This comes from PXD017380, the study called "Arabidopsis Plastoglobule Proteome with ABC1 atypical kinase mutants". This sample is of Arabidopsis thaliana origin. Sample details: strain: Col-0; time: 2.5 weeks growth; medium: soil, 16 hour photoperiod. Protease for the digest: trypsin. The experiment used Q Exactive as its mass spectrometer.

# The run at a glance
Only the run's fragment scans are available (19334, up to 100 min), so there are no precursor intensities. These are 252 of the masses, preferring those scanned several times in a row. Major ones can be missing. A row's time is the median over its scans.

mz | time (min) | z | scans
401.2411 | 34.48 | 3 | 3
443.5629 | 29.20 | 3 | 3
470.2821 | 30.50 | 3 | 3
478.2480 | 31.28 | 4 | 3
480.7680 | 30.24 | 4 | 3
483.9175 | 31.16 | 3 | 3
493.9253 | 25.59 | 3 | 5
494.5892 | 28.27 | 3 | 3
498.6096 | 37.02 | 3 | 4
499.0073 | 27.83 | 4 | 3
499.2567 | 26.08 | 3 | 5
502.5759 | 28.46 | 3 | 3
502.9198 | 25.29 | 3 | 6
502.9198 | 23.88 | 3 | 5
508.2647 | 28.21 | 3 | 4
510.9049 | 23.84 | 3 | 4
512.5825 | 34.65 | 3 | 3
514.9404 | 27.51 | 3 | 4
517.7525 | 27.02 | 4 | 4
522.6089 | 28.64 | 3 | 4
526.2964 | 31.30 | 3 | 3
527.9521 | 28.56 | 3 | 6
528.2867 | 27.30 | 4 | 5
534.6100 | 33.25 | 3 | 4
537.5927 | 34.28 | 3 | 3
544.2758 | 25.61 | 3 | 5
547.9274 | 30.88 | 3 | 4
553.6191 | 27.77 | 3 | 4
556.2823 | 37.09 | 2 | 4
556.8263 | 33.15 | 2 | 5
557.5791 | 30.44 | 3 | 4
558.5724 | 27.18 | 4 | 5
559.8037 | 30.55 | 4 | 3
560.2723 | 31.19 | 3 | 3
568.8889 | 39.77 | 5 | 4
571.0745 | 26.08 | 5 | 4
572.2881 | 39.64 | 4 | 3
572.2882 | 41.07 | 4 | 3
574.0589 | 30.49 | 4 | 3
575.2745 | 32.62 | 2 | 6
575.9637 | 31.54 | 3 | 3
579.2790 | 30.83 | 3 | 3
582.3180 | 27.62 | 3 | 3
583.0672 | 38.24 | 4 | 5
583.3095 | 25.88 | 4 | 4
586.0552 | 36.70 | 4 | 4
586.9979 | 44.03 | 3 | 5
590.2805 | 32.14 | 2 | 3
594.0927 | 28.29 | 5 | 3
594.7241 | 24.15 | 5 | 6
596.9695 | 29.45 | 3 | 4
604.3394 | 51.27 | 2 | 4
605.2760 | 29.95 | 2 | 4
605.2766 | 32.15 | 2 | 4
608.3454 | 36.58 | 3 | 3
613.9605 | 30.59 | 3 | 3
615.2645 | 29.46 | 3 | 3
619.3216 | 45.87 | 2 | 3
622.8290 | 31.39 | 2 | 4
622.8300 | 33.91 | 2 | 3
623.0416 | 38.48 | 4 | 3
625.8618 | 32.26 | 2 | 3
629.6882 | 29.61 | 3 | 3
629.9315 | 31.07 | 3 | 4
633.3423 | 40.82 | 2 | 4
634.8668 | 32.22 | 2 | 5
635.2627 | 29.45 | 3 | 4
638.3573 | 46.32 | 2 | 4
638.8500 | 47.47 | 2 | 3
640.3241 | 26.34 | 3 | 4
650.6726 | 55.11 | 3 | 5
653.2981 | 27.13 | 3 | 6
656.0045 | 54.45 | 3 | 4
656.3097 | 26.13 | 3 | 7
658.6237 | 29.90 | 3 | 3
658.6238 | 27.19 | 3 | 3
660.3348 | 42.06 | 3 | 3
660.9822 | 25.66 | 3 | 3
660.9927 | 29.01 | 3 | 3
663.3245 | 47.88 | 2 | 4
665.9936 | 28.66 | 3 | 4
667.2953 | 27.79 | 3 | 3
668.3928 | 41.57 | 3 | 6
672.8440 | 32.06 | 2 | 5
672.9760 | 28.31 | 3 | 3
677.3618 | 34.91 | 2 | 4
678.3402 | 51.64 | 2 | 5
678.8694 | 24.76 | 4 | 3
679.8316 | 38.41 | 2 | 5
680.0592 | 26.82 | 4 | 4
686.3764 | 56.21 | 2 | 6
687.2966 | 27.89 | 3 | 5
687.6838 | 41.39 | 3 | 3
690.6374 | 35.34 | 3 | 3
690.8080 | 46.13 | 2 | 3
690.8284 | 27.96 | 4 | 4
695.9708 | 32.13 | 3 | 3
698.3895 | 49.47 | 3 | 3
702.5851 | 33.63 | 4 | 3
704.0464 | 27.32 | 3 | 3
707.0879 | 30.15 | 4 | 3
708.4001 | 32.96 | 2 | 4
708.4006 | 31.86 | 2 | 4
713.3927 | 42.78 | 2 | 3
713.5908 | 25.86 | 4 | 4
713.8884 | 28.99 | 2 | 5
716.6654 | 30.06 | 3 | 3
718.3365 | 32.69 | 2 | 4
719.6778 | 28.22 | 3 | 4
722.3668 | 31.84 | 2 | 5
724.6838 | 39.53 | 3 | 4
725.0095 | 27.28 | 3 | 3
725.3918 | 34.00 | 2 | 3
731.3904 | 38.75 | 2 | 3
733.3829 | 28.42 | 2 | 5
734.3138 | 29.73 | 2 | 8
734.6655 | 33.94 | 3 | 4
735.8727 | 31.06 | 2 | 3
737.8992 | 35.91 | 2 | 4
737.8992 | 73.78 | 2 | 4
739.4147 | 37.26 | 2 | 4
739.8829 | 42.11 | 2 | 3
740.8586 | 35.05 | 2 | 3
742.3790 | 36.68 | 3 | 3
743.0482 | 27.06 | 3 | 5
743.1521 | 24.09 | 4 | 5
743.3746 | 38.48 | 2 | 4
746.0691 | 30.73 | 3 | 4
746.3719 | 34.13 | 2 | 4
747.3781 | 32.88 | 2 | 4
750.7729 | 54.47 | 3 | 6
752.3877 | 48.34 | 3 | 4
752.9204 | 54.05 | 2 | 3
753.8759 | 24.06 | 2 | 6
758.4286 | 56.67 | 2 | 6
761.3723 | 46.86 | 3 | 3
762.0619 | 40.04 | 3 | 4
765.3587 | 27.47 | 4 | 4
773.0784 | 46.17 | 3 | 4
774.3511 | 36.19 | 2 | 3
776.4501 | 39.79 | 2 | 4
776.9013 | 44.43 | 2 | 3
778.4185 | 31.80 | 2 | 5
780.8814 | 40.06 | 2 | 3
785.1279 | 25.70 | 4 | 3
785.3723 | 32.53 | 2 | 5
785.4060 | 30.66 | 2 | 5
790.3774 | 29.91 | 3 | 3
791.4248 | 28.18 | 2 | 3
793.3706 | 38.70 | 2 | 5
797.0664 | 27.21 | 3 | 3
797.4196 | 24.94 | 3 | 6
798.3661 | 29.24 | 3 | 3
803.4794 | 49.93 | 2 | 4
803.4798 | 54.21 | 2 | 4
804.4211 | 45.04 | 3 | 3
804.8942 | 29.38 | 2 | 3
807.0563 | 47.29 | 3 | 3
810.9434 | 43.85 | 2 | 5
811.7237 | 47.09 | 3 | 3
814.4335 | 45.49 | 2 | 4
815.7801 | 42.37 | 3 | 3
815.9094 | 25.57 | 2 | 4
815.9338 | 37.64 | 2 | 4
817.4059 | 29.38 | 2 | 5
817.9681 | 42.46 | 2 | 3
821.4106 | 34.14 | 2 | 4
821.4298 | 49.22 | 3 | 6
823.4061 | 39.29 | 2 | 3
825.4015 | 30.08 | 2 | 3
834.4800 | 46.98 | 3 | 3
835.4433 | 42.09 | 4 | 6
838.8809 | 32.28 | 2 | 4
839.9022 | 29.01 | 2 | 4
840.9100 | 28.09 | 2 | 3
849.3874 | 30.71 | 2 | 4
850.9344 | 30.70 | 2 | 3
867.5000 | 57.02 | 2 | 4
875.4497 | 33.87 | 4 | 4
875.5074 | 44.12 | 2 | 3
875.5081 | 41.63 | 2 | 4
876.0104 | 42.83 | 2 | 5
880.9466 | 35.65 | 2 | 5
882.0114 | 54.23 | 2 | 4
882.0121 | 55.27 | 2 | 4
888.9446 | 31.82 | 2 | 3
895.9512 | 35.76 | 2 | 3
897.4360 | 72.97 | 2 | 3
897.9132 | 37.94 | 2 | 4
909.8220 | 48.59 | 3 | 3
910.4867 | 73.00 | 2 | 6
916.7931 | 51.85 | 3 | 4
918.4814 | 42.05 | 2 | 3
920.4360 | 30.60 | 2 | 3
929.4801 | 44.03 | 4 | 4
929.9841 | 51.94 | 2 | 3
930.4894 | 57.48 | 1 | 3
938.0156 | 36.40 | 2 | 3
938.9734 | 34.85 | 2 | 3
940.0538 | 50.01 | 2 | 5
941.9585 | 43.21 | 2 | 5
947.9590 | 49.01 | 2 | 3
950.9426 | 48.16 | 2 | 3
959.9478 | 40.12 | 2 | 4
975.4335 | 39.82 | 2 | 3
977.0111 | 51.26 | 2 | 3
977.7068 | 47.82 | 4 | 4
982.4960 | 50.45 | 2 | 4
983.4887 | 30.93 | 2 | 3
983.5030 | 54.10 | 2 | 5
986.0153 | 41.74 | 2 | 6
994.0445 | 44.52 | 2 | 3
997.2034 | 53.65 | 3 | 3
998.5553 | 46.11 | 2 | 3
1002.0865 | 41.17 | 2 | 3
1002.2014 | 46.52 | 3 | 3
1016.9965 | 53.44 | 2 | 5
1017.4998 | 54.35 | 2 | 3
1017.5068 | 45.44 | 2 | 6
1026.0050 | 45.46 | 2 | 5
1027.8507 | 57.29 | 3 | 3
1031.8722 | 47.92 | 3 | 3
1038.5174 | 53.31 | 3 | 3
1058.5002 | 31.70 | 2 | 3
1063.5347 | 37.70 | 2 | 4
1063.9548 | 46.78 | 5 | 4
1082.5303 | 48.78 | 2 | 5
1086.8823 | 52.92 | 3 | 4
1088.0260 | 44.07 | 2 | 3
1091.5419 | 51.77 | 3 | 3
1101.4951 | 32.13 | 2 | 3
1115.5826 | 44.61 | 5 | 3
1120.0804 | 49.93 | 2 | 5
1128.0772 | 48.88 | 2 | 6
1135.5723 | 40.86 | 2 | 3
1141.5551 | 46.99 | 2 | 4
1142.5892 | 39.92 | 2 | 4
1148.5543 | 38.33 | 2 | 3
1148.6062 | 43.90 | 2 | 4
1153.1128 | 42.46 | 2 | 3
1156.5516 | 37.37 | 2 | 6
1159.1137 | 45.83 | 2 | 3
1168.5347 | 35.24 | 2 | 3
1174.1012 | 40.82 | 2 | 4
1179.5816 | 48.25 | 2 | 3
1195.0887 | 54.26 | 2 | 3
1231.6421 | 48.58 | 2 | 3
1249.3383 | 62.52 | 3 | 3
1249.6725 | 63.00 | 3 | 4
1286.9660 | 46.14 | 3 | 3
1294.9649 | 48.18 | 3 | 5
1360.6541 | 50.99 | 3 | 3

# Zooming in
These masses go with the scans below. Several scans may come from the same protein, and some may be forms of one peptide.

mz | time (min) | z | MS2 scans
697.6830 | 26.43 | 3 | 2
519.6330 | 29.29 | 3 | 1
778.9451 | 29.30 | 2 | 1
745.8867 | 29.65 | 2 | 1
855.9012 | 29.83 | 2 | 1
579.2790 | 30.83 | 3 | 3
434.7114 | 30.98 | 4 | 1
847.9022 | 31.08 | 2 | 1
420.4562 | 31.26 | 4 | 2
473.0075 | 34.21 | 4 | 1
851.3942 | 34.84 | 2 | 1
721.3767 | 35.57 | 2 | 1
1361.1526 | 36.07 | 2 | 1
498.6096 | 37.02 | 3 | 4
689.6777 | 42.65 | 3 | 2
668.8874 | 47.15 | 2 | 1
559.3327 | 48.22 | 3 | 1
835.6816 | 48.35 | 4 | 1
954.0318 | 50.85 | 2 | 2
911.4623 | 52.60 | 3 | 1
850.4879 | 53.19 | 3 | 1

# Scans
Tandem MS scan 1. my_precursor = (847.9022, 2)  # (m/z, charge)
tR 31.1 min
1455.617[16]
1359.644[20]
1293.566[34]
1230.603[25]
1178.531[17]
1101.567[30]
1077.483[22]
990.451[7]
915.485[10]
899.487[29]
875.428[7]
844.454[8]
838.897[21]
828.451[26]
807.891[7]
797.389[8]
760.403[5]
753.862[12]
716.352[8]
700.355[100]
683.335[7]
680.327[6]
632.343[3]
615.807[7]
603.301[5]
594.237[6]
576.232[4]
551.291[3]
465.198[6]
Interpretation: TSFEEW(+15.99)AKPGHFSR
Match confidence: 0.75
Next best: none in contention
From: Photosystem I P700 chlorophyll a apoprotein A1 (psaA, P56766), if the peptide is right
Fragment annotation:
| m/z | ion |
|---|---|
| 603.30 | y5 |
| 700.36 | y6 |
| 828.45 | y7 |
| 899.49 | y8 |
| 1101.57 | y9 |
| 551.29 | y9²⁺ |
| 1230.60 | y10 |
| 615.81 | y10²⁺ |
| 1359.64 | y11 |
| 680.33 | y11²⁺ |
| 753.86 | y12²⁺ |
| 465.20 | b4 |
| 594.24 | b5 |
| 683.34 | y6-NH3 |
| 576.23 | b5-H2O |
| 838.90 | precursor-H2O²⁺ |

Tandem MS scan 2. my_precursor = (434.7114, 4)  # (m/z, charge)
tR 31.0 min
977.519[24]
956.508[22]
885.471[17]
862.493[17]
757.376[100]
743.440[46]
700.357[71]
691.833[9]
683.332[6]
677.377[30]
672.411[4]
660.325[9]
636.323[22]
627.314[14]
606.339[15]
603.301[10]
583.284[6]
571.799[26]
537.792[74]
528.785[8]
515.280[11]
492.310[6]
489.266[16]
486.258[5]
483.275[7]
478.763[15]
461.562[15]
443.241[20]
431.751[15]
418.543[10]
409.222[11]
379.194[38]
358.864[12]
Interpretation: TSFEEWAKPGH(+57.02)FSR
Match confidence: 0.90
Next best: none in contention
From: Photosystem I P700 chlorophyll a apoprotein A1 (psaA, P56766)
Fragment annotation:
| m/z | ion |
|---|---|
| 409.22 | y3 |
| 603.30 | y4 |
| 660.33 | y5 |
| 757.38 | y6 |
| 379.19 | y6²⁺ |
| 885.47 | y7 |
| 443.24 | y7²⁺ |
| 956.51 | y8 |
| 478.76 | y8²⁺ |
| 571.80 | y9²⁺ |
| 636.32 | y10²⁺ |
| 627.31 | y10-H2O²⁺ |
| 691.83 | y11-H2O²⁺ |
| 483.28 | int. WAKP |

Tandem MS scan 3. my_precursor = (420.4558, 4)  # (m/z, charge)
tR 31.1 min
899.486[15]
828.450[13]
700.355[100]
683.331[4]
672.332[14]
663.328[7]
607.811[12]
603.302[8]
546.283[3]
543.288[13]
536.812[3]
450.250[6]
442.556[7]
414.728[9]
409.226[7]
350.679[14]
Against scan 2, this peptide measures about 57.02 Da lighter. Shared peaks include scan 2's y3. Shifted by that mass, divided by the ion's charge: scan 2's y4 to 546.28, y5 to 603.30, y6 to 700.36, y6²⁺ to 350.68, y7 to 828.45.
Interpretation: TSFEEWAKPGHFSR
Match confidence: 0.99
Next best: none in contention
From: Photosystem I P700 chlorophyll a apoprotein A1 (psaA, P56766)
Fragment annotation:
| m/z | ion |
|---|---|
| 409.23 | y3 |
| 546.28 | y4 |
| 603.30 | y5 |
| 700.36 | y6 |
| 350.68 | y6²⁺ |
| 828.45 | y7 |
| 414.73 | y7²⁺ |
| 899.49 | y8 |
| 450.25 | y8²⁺ |
| 543.29 | y9²⁺ |
| 607.81 | y10²⁺ |
| 672.33 | y11²⁺ |
| 683.33 | y6-NH3 |
| 663.33 | y11-H2O²⁺ |

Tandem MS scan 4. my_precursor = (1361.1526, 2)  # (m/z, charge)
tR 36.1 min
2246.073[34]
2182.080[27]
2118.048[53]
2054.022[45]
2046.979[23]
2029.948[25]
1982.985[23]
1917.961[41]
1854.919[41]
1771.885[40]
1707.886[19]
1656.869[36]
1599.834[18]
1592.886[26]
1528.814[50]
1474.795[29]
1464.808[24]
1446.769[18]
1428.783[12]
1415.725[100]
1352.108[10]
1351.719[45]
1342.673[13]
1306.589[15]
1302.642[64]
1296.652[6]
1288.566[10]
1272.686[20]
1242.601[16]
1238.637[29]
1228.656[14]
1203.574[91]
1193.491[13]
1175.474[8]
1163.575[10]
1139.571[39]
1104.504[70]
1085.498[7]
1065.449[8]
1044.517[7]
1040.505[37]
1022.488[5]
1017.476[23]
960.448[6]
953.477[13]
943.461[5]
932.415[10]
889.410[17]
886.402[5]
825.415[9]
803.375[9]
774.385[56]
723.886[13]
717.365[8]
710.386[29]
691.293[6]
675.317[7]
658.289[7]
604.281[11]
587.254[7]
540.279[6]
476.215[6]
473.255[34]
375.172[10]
Interpretation: NM(+31.99)ITGAAQMDGAILVVSGADGPM(+15.99)PQTK
Match confidence: 0.45
Next best: NMITGAAQM(+31.99)DGAILVVSGADGPM(+15.99)PQTK - 0.35
The site of the modification is ambiguous.
From: Elongation factor Tu, chloroplastic (TUFA, P17745), if the peptide is right
Fragment annotation, taking the likeliest candidate:
| m/z | ion |
|---|---|
| 717.37 | y6 |
| 774.39 | y7 |
| 889.41 | y8 |
| 960.45 | y9 |
| 1017.48 | y10 |
| 1104.50 | y11 |
| 1203.57 | y12 |
| 1302.64 | y13 |
| 1415.73 | y14 |
| 1528.81 | y15 |
| 1599.83 | y16 |
| 1656.87 | y17 |
| 1771.89 | y18 |
| 1065.45 | b10 |
| 1193.49 | b12 |
| 1306.59 | b13 |
| 710.39 | y7-CH4SO |
| 825.42 | y8-CH4SO |
| 953.48 | y10-CH4SO |
| 1040.51 | y11-CH4SO |
| 1139.57 | y12-CH4SO |
| 1238.64 | y13-CH4SO |
| 1351.72 | y14-CH4SO |
| 1464.81 | y15-CH4SO |
| 943.46 | y19-NH3²⁺ |
| 932.42 | b9-H2O |
| 1175.47 | b12-H2O |
| 1288.57 | b13-H2O |

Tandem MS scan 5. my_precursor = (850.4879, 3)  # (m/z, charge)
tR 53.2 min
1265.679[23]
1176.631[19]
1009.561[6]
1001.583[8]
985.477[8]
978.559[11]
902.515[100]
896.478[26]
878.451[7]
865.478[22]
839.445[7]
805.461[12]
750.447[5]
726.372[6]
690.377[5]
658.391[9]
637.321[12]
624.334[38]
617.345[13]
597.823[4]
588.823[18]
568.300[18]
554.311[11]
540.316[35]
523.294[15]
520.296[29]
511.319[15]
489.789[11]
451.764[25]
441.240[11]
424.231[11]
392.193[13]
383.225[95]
Interpretation: QALQVPLDLESALGLVPFFKPPGL
Match confidence: 0.99
Next best: none in contention
From: Tocopherol cyclase, chloroplastic (VTE1, Q94FY7)
Fragment annotation:
| m/z | ion |
|---|---|
| 383.23 | y4 |
| 511.32 | y5 |
| 658.39 | y6 |
| 805.46 | y7 |
| 902.52 | y8 |
| 451.76 | y8²⁺ |
| 1001.58 | y9 |
| 441.24 | b4 |
| 540.32 | b5 |
| 750.45 | b7 |
| 865.48 | b8 |
| 978.56 | b9 |
| 1265.68 | b12 |
| 523.29 | b5-NH3 |
| 1176.63 | b11-H2O |
| 568.30 | int. PLDLE |
| 617.35 | int. PFFKP |

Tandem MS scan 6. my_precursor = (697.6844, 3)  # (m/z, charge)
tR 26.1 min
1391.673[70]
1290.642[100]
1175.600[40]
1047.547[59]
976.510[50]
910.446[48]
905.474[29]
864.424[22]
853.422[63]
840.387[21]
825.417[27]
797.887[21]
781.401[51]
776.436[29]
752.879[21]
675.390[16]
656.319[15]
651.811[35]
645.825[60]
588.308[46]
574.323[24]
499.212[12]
Interpretation: ASINGSGITN(+0.98)GAAAETTSKPSR
Match confidence: 0.99
Next best: none in contention
From: Fructokinase-like 1, chloroplastic (FLN1, Q9M394)
Fragment annotation:
| m/z | ion |
|---|---|
| 574.32 | y5 |
| 675.39 | y6 |
| 776.44 | y7 |
| 905.47 | y8 |
| 976.51 | y9 |
| 1047.55 | y10 |
| 1175.60 | y12 |
| 588.31 | y12²⁺ |
| 1290.64 | y13 |
| 645.83 | y13²⁺ |
| 1391.67 | y14 |
| 752.88 | y15²⁺ |
| 781.40 | y16²⁺ |
| 853.42 | y18²⁺ |
| 910.45 | y19²⁺ |

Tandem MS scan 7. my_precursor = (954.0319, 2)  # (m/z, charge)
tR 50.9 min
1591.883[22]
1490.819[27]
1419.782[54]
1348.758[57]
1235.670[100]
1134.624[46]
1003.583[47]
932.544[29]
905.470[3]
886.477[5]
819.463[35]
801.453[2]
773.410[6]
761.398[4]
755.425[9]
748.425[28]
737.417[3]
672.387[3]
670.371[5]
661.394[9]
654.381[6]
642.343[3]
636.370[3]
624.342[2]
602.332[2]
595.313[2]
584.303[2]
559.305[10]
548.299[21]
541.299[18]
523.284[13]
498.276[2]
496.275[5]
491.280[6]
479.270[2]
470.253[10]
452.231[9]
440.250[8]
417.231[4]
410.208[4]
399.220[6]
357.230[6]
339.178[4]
Interpretation: TTLTAALTMALASIGSSVAK
Match confidence: 0.99
Next best: none in contention
From: Elongation factor Tu, chloroplastic (TUFA, P17745)
Fragment annotation:
| m/z | ion |
|---|---|
| 491.28 | y5 |
| 548.30 | y6 |
| 661.39 | y7 |
| 748.43 | y8 |
| 819.46 | y9 |
| 932.54 | y10 |
| 1003.58 | y11 |
| 1134.62 | y12 |
| 1235.67 | y13 |
| 1348.76 | y14 |
| 1419.78 | y15 |
| 1490.82 | y16 |
| 1591.88 | y17 |
| 417.23 | b4 |
| 559.31 | b6 |
| 672.39 | b7 |
| 801.45 | y9-H2O |
| 737.42 | y16-NH3²⁺ |
| 399.22 | b4-H2O |
| 470.25 | b5-H2O |
| 541.30 | b6-H2O |
| 654.38 | b7-H2O |
| 755.43 | b8-H2O |
| 886.48 | b9-H2O |

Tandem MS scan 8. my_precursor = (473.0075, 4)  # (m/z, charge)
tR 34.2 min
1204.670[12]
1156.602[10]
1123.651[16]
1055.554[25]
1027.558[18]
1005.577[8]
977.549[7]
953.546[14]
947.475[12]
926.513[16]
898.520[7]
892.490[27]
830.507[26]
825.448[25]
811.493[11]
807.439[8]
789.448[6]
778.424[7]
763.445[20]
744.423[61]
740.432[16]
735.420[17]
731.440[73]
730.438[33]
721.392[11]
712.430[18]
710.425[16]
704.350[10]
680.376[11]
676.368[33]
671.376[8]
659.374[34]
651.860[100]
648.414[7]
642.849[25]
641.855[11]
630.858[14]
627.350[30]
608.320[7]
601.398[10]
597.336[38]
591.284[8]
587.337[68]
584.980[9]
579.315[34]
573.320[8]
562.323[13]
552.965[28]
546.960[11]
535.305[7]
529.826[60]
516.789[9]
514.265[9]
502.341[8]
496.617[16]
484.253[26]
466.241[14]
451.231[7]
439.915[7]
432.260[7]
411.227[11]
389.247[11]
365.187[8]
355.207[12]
Interpretation: TNWGIGHGIKDILEAHK
Match confidence: 0.99
Next best: none in contention
From: Photosystem I P700 chlorophyll a apoprotein A1 (psaA, P56766)
Fragment annotation:
| m/z | ion |
|---|---|
| 355.21 | y3 |
| 484.25 | y4 |
| 597.34 | y5 |
| 710.43 | y6 |
| 825.45 | y7 |
| 953.55 | y8 |
| 1123.65 | y10 |
| 562.32 | y10²⁺ |
| 630.86 | y11²⁺ |
| 659.37 | y12²⁺ |
| 439.92 | y12³⁺ |
| 744.42 | y14²⁺ |
| 496.62 | y14³⁺ |
| 466.24 | y4-H2O |
| 807.44 | y7-H2O |
| 735.42 | y14-H2O²⁺ |
| 451.23 | int. LEAH |
Probably co-isolated: LEDLRIPPAYTK/3 at m/z 472.60, with y3 411.23, y5 579.32, b5 627.35, y6 676.37, b6 740.43, y7 789.45, b9 1005.58

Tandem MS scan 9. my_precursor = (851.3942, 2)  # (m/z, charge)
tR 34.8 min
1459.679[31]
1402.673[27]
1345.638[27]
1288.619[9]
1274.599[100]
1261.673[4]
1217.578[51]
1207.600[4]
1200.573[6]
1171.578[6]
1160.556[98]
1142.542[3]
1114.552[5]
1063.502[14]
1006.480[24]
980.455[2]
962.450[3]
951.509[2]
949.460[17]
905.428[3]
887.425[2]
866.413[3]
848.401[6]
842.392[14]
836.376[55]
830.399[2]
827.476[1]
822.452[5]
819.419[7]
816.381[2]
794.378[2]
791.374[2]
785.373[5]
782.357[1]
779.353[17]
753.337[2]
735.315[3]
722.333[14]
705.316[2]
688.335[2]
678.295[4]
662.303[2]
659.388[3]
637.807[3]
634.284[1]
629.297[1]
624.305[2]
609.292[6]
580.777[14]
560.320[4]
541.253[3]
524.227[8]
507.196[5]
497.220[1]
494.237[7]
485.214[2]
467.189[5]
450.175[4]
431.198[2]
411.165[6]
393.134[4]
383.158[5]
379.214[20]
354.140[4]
Interpretation: GGQGGAGGPGGLGGPMDFGR
Match confidence: 0.99
Next best: none in contention
From: ATP-dependent zinc metalloprotease FTSH 5, chloroplastic (FTSH5, Q9FH02)
Fragment annotation:
| m/z | ion |
|---|---|
| 379.21 | y3 |
| 494.24 | y4 |
| 722.33 | y6 |
| 779.35 | y7 |
| 836.38 | y8 |
| 949.46 | y9 |
| 1006.48 | y10 |
| 1063.50 | y11 |
| 1160.56 | y12 |
| 580.78 | y12²⁺ |
| 1217.58 | y13 |
| 609.29 | y13²⁺ |
| 1274.60 | y14 |
| 637.81 | y14²⁺ |
| 1345.64 | y15 |
| 1459.68 | y17 |
| 794.38 | y18²⁺ |
| 485.21 | b7 |
| 753.34 | b11 |
| 866.41 | b12 |
| 980.46 | b14 |
| 1142.54 | y12-H2O |
| 785.37 | y18-H2O²⁺ |
| 411.17 | b6-NH3 |
| 524.23 | b8-H2O |
| 678.30 | b10-H2O |
| 735.32 | b11-H2O |
| 848.40 | b12-H2O |
| 905.43 | b13-H2O |
| 962.45 | b14-H2O |
| 842.39 | precursor-H2O²⁺ |

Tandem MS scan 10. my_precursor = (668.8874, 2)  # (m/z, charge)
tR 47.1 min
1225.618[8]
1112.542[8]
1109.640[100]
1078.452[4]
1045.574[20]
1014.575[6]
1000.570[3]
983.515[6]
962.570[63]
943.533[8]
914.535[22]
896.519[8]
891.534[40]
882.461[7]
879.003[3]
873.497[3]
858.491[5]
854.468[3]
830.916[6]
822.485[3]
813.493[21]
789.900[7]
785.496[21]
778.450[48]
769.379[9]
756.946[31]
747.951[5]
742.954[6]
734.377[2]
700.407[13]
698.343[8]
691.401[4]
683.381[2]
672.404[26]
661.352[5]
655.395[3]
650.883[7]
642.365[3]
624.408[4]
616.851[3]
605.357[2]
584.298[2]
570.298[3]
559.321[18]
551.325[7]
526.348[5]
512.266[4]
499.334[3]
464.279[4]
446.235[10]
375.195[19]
Interpretation: NLFAIVQSFGLK
Match confidence: 0.99
Next best: none in contention
From: Beta-amylase 6 (BAM6, Q8L762)
Fragment annotation:
| m/z | ion |
|---|---|
| 464.28 | y4 |
| 551.33 | y5 |
| 778.45 | y7 |
| 891.53 | y8 |
| 962.57 | y9 |
| 1109.64 | y10 |
| 375.20 | b3 |
| 446.24 | b4 |
| 559.32 | b5 |
| 873.50 | b8 |

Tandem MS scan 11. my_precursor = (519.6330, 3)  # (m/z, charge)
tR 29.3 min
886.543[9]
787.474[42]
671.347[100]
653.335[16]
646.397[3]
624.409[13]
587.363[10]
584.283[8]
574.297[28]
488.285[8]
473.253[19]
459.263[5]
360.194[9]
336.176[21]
Interpretation: ISVKPVYVPTSPNR
Match confidence: 0.90
Next best: none in contention
From: Tocopherol cyclase, chloroplastic (VTE1, Q94FY7)
Fragment annotation:
| m/z | ion |
|---|---|
| 473.25 | y4 |
| 574.30 | y5 |
| 671.35 | y6 |
| 336.18 | y6²⁺ |
| 624.41 | b6 |
| 787.47 | b7 |
| 886.54 | b8 |
| 653.34 | y6-H2O |
| 360.19 | int. PVY |
| 459.26 | int. PVYV |

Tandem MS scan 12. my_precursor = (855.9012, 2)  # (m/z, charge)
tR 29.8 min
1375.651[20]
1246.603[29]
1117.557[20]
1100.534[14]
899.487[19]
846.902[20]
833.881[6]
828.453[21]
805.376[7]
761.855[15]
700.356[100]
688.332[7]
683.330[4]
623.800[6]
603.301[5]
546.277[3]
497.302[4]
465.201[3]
Against scan 3, this peptide measures about 31.99 Da heavier. The peaks in common include that scan's y4, y5, y6, y7 and y8. Moved by the same mass, divided by the ion's charge: scan 3's y10²⁺ to 623.80, y11²⁺ to 688.33.
Interpretation: TSFEEW(+31.99)AKPGHFSR
Match confidence: 0.90
Next best: none in contention
From: Photosystem I P700 chlorophyll a apoprotein A1 (psaA, P56766)
Fragment annotation:
| m/z | ion |
|---|---|
| 546.28 | y4 |
| 603.30 | y5 |
| 700.36 | y6 |
| 828.45 | y7 |
| 899.49 | y8 |
| 1117.56 | y9 |
| 1246.60 | y10 |
| 623.80 | y10²⁺ |
| 1375.65 | y11 |
| 688.33 | y11²⁺ |
| 761.86 | y12²⁺ |
| 805.38 | y13²⁺ |
| 465.20 | b4 |
| 683.33 | y6-NH3 |
| 1100.53 | y9-NH3 |
| 846.90 | precursor-H2O²⁺ |

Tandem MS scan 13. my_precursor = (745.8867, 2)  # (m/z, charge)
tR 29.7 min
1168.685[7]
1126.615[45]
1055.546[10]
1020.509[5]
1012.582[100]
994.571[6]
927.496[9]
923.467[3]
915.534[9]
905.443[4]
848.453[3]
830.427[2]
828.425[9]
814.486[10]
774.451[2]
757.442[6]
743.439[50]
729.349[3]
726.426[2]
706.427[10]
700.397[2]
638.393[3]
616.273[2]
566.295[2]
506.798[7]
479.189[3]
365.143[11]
Interpretation: NSYNPTAPGTVITR
Match confidence: 0.90
Next best: none in contention
From: Aspartokinase 2, chloroplastic (AK2, O23653) (or a close relative)
Fragment annotation:
| m/z | ion |
|---|---|
| 743.44 | y7 |
| 814.49 | y8 |
| 915.53 | y9 |
| 1012.58 | y10 |
| 506.80 | y10²⁺ |
| 1126.62 | y11 |
| 365.14 | b3 |
| 479.19 | b4 |
| 726.43 | y7-NH3 |
| 994.57 | y10-H2O |

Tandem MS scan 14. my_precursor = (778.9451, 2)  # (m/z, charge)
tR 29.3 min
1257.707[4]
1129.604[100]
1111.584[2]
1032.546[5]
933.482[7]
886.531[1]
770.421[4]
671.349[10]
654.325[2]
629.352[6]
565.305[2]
Interpretation: ISVKPVYVPTSPNR
Match confidence: 0.90
Next best: none in contention
From: Tocopherol cyclase, chloroplastic (VTE1, Q94FY7)
Fragment annotation:
| m/z | ion |
|---|---|
| 671.35 | y6 |
| 770.42 | y7 |
| 933.48 | y8 |
| 1032.55 | y9 |
| 1129.60 | y10 |
| 565.31 | y10²⁺ |
| 1257.71 | y11 |
| 629.35 | y11²⁺ |
| 654.33 | y6-NH3 |
| 1111.58 | y10-H2O |

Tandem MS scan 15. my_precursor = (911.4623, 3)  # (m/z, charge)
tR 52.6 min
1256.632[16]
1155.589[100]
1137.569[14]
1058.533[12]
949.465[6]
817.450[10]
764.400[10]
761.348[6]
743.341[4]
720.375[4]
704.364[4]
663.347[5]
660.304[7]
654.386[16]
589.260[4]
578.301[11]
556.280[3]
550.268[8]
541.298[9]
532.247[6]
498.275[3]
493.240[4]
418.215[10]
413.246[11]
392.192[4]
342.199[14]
Interpretation: DLLAQLYPSFAEGATPFFTLNW(+15.99)SK
Match confidence: 0.40
Next best: none in contention
From: Photosystem I P700 chlorophyll a apoprotein A1 (psaA, P56766), if the peptide is right
Fragment annotation:
| m/z | ion |
|---|---|
| 550.27 | y4 |
| 663.35 | y5 |
| 764.40 | y6 |
| 1058.53 | y8 |
| 1155.59 | y9 |
| 578.30 | y9²⁺ |
| 1256.63 | y10 |
| 342.20 | b3 |
| 413.25 | b4 |
| 541.30 | b5 |
| 654.39 | b6 |
| 817.45 | b7 |
| 418.22 | y3-H2O |
| 532.25 | y4-H2O |
| 1137.57 | y9-H2O |
| 949.47 | y17-H2O²⁺ |
| 720.38 | int. PFFTLN |

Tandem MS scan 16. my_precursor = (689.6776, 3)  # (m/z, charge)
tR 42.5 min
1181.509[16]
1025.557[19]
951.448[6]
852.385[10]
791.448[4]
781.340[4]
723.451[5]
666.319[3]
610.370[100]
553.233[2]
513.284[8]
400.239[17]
Interpretation: IYELM(+15.99)DAVDDYIPIPQR
Match confidence: 0.90
Next best: none in contention
From: Elongation factor Tu, chloroplastic (TUFA, P17745)
Fragment annotation:
| m/z | ion |
|---|---|
| 610.37 | y5 |
| 723.45 | y6 |
| 666.32 | b5 |
| 781.34 | b6 |
| 852.39 | b7 |
| 951.45 | b8 |
| 1181.51 | b10 |
| 553.23 | int. YELM(+15.99) |

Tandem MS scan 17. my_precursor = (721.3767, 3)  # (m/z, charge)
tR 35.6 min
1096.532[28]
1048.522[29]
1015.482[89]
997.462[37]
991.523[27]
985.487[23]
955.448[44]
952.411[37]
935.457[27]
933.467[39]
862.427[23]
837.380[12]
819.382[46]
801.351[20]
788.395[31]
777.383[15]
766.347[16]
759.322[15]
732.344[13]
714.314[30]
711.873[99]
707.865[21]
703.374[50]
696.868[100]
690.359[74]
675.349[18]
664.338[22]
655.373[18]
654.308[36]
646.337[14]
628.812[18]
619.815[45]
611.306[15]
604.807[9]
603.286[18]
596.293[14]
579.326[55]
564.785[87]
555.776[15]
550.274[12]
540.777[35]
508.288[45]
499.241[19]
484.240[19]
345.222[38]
Interpretation: unknown

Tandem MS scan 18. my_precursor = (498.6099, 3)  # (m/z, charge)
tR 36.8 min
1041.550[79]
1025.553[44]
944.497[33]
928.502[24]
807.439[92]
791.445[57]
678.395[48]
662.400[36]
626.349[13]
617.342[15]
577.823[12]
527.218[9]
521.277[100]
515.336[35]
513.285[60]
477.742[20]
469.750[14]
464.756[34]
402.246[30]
Interpretation: EIPLP(+15.99)HEFILNR
Match confidence: 0.65
Next best: EIPLPH(+15.99)EFILNR - 0.05
The site of the modification is ambiguous.
From: Photosystem I P700 chlorophyll a apoprotein A1 (psaA, P56766), if the peptide is right
Fragment annotation, taking the likeliest candidate:
| m/z | ion |
|---|---|
| 402.25 | y3 |
| 515.34 | y4 |
| 662.40 | y5 |
| 791.45 | y6 |
| 928.50 | y7 |
| 464.76 | y7²⁺ |
| 1041.55 | y8 |
| 521.28 | y8²⁺ |
| 577.82 | y9²⁺ |
| 626.35 | y10²⁺ |
| 617.34 | y10-H2O²⁺ |

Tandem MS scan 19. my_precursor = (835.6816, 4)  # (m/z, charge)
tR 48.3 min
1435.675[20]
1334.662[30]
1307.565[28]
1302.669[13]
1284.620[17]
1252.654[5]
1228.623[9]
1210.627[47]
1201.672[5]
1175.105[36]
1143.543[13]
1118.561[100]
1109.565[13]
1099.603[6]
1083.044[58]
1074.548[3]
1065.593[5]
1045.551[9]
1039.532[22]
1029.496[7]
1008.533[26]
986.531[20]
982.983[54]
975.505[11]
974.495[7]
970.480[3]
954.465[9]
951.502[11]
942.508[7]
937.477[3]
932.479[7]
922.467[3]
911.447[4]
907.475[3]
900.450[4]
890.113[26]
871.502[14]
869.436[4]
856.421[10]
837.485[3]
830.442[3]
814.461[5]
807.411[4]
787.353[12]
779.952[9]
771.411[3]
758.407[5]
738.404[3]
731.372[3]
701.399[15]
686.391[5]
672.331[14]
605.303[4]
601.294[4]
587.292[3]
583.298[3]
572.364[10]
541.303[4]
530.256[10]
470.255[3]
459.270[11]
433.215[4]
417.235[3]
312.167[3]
Interpretation: TTLTAALTM(+15.99)ALASIGSSVAKKYDEIDAAPEER
Match confidence: 0.99
Next best: none in contention
From: Elongation factor Tu, chloroplastic (TUFA, P17745)
Fragment annotation:
| m/z | ion |
|---|---|
| 530.26 | y4 |
| 601.29 | y5 |
| 672.33 | y6 |
| 787.35 | y7 |
| 900.45 | y8 |
| 1029.50 | y9 |
| 1307.57 | y11 |
| 1435.68 | y12 |
| 954.47 | y17²⁺ |
| 982.98 | y18²⁺ |
| 1039.53 | y19²⁺ |
| 1083.04 | y20²⁺ |
| 1118.56 | y21²⁺ |
| 1175.11 | y22²⁺ |
| 1210.63 | y23²⁺ |
| 807.41 | y23³⁺ |
| 856.42 | y24³⁺ |
| 1334.66 | y25²⁺ |
| 417.24 | b4 |
| 890.11 | b26³⁺ |
| 937.48 | b28³⁺ |
| 1074.55 | y20-NH3²⁺ |
| 1109.57 | y21-H2O²⁺ |
| 1302.67 | y25-CH4SO²⁺ |
| 470.26 | b5-H2O |
| 541.30 | b6-H2O |
| 433.22 | int. ALTM(+15.99) |

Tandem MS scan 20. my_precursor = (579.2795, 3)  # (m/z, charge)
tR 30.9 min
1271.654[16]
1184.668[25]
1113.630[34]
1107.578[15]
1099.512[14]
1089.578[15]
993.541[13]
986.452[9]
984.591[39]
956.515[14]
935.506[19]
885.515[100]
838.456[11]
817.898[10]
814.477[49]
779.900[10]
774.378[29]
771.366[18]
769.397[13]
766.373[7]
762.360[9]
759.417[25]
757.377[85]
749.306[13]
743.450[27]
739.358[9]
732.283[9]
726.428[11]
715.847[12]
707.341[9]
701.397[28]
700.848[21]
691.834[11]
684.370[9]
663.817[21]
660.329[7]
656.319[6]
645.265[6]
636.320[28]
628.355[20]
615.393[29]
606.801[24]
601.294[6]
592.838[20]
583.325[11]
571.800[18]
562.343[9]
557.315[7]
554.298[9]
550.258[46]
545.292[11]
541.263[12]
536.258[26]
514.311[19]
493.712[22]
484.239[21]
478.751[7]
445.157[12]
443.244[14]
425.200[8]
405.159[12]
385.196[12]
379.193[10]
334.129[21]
The same neutral mass as scan 2, at another charge and at about the same time. Recurring here: that scan's y5, y6, y6²⁺, y7²⁺, y8, y8²⁺, y9²⁺ and y10²⁺.
Interpretation: TSFEEWAKPGH(+57.02)FSR
Match confidence: 0.70
Next best: none in contention
From: Photosystem I P700 chlorophyll a apoprotein A1 (psaA, P56766), if the peptide is right
Fragment annotation:
| m/z | ion |
|---|---|
| 660.33 | y5 |
| 757.38 | y6 |
| 379.19 | y6²⁺ |
| 443.24 | y7²⁺ |
| 956.52 | y8 |
| 478.75 | y8²⁺ |
| 571.80 | y9²⁺ |
| 1271.65 | y10 |
| 636.32 | y10²⁺ |
| 700.85 | y11²⁺ |
| 774.38 | y12²⁺ |
| 817.90 | y13²⁺ |
| 739.36 | y6-H2O |
| 691.83 | y11-H2O²⁺ |

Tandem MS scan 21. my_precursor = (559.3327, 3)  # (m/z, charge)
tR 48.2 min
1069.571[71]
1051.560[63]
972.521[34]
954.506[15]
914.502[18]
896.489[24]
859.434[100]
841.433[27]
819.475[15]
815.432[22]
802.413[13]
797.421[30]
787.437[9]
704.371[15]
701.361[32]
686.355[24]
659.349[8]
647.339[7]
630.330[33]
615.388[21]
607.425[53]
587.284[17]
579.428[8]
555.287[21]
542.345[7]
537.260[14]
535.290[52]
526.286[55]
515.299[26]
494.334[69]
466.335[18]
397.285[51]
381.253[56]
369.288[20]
Interpretation: VALLPIPLGTADFLVH
Match confidence: 0.99
Next best: none in contention
From: Photosystem I P700 chlorophyll a apoprotein A1 (psaA, P56766)
Fragment annotation:
| m/z | ion |
|---|---|
| 515.30 | y4 |
| 630.33 | y5 |
| 701.36 | y6 |
| 802.41 | y7 |
| 859.43 | y8 |
| 972.52 | y9 |
| 1069.57 | y10 |
| 535.29 | y10²⁺ |
| 397.29 | b4 |
| 494.33 | b5 |
| 607.43 | b6 |
| 841.43 | y8-H2O |
| 954.51 | y9-H2O |
| 1051.56 | y10-H2O |
| 526.29 | y10-H2O²⁺ |
| 369.29 | a4 |
| 579.43 | a6 |
| 381.25 | int. IPLG |

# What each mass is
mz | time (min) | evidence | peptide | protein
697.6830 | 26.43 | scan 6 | ASINGSGITN(+0.98)GAAAETTSKPSR | FLN1
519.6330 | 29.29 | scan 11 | ISVKPVYVPTSPNR | VTE1
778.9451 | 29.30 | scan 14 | ISVKPVYVPTSPNR | VTE1
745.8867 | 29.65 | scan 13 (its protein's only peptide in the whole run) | NSYNPTAPGTVITR | AK2 (or a close relative) (rests on one peptide)
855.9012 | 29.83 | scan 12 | TSFEEW(+31.99)AKPGHFSR | psaA
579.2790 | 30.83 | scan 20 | TSFEEWAKPGH(+57.02)FSR (uncertain) | psaA, if the peptide is right
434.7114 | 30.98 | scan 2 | TSFEEWAKPGH(+57.02)FSR | psaA
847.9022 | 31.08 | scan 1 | TSFEEW(+15.99)AKPGHFSR (uncertain) | psaA, if the peptide is right
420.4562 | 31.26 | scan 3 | TSFEEWAKPGHFSR | psaA
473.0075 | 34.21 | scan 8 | TNWGIGHGIKDILEAHK | psaA
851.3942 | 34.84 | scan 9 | GGQGGAGGPGGLGGPMDFGR | FTSH5
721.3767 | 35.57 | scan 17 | unlabelled | -
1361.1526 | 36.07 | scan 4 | NM(+31.99)ITGAAQMDGAILVVSGADGPM(+15.99)PQTK (only a guess) | TUFA, if the peptide is right
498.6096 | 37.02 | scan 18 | EIPLP(+15.99)HEFILNR (uncertain) | psaA, if the peptide is right
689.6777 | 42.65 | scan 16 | IYELM(+15.99)DAVDDYIPIPQR | TUFA
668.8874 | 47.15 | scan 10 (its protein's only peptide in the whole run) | NLFAIVQSFGLK | BAM6 (rests on one peptide)
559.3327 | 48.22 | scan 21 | VALLPIPLGTADFLVH | psaA
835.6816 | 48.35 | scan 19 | TTLTAALTM(+15.99)ALASIGSSVAKKYDEIDAAPEER | TUFA
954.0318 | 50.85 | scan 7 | TTLTAALTMALASIGSSVAK | TUFA
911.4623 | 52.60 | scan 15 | DLLAQLYPSFAEGATPFFTLNW(+15.99)SK (only a guess) | psaA, if the peptide is right
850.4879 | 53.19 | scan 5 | QALQVPLDLESALGLVPFFKPPGL | VTE1

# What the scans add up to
- Scans 2, 3, 8, 12 and 21: 3 peptides of Photosystem I P700 chlorophyll a apoprotein A1 (psaA, P56766). These scans cover residues 21-34, 311-327 and 519-534 of its 750 residues. Scans 1, 15, 18 and 20 may belong here too.
- Scans 5, 11 and 14: 2 peptides of Tocopherol cyclase, chloroplastic (VTE1, Q94FY7). These scans cover residues 60-73 and 465-488 of its 488 residues.
- Scans 7, 16 and 19: 3 peptides of Elongation factor Tu, chloroplastic (TUFA, P17745). These scans cover residues 93-124 and 266-282 of its 476 residues. Scan 4 may belong here too.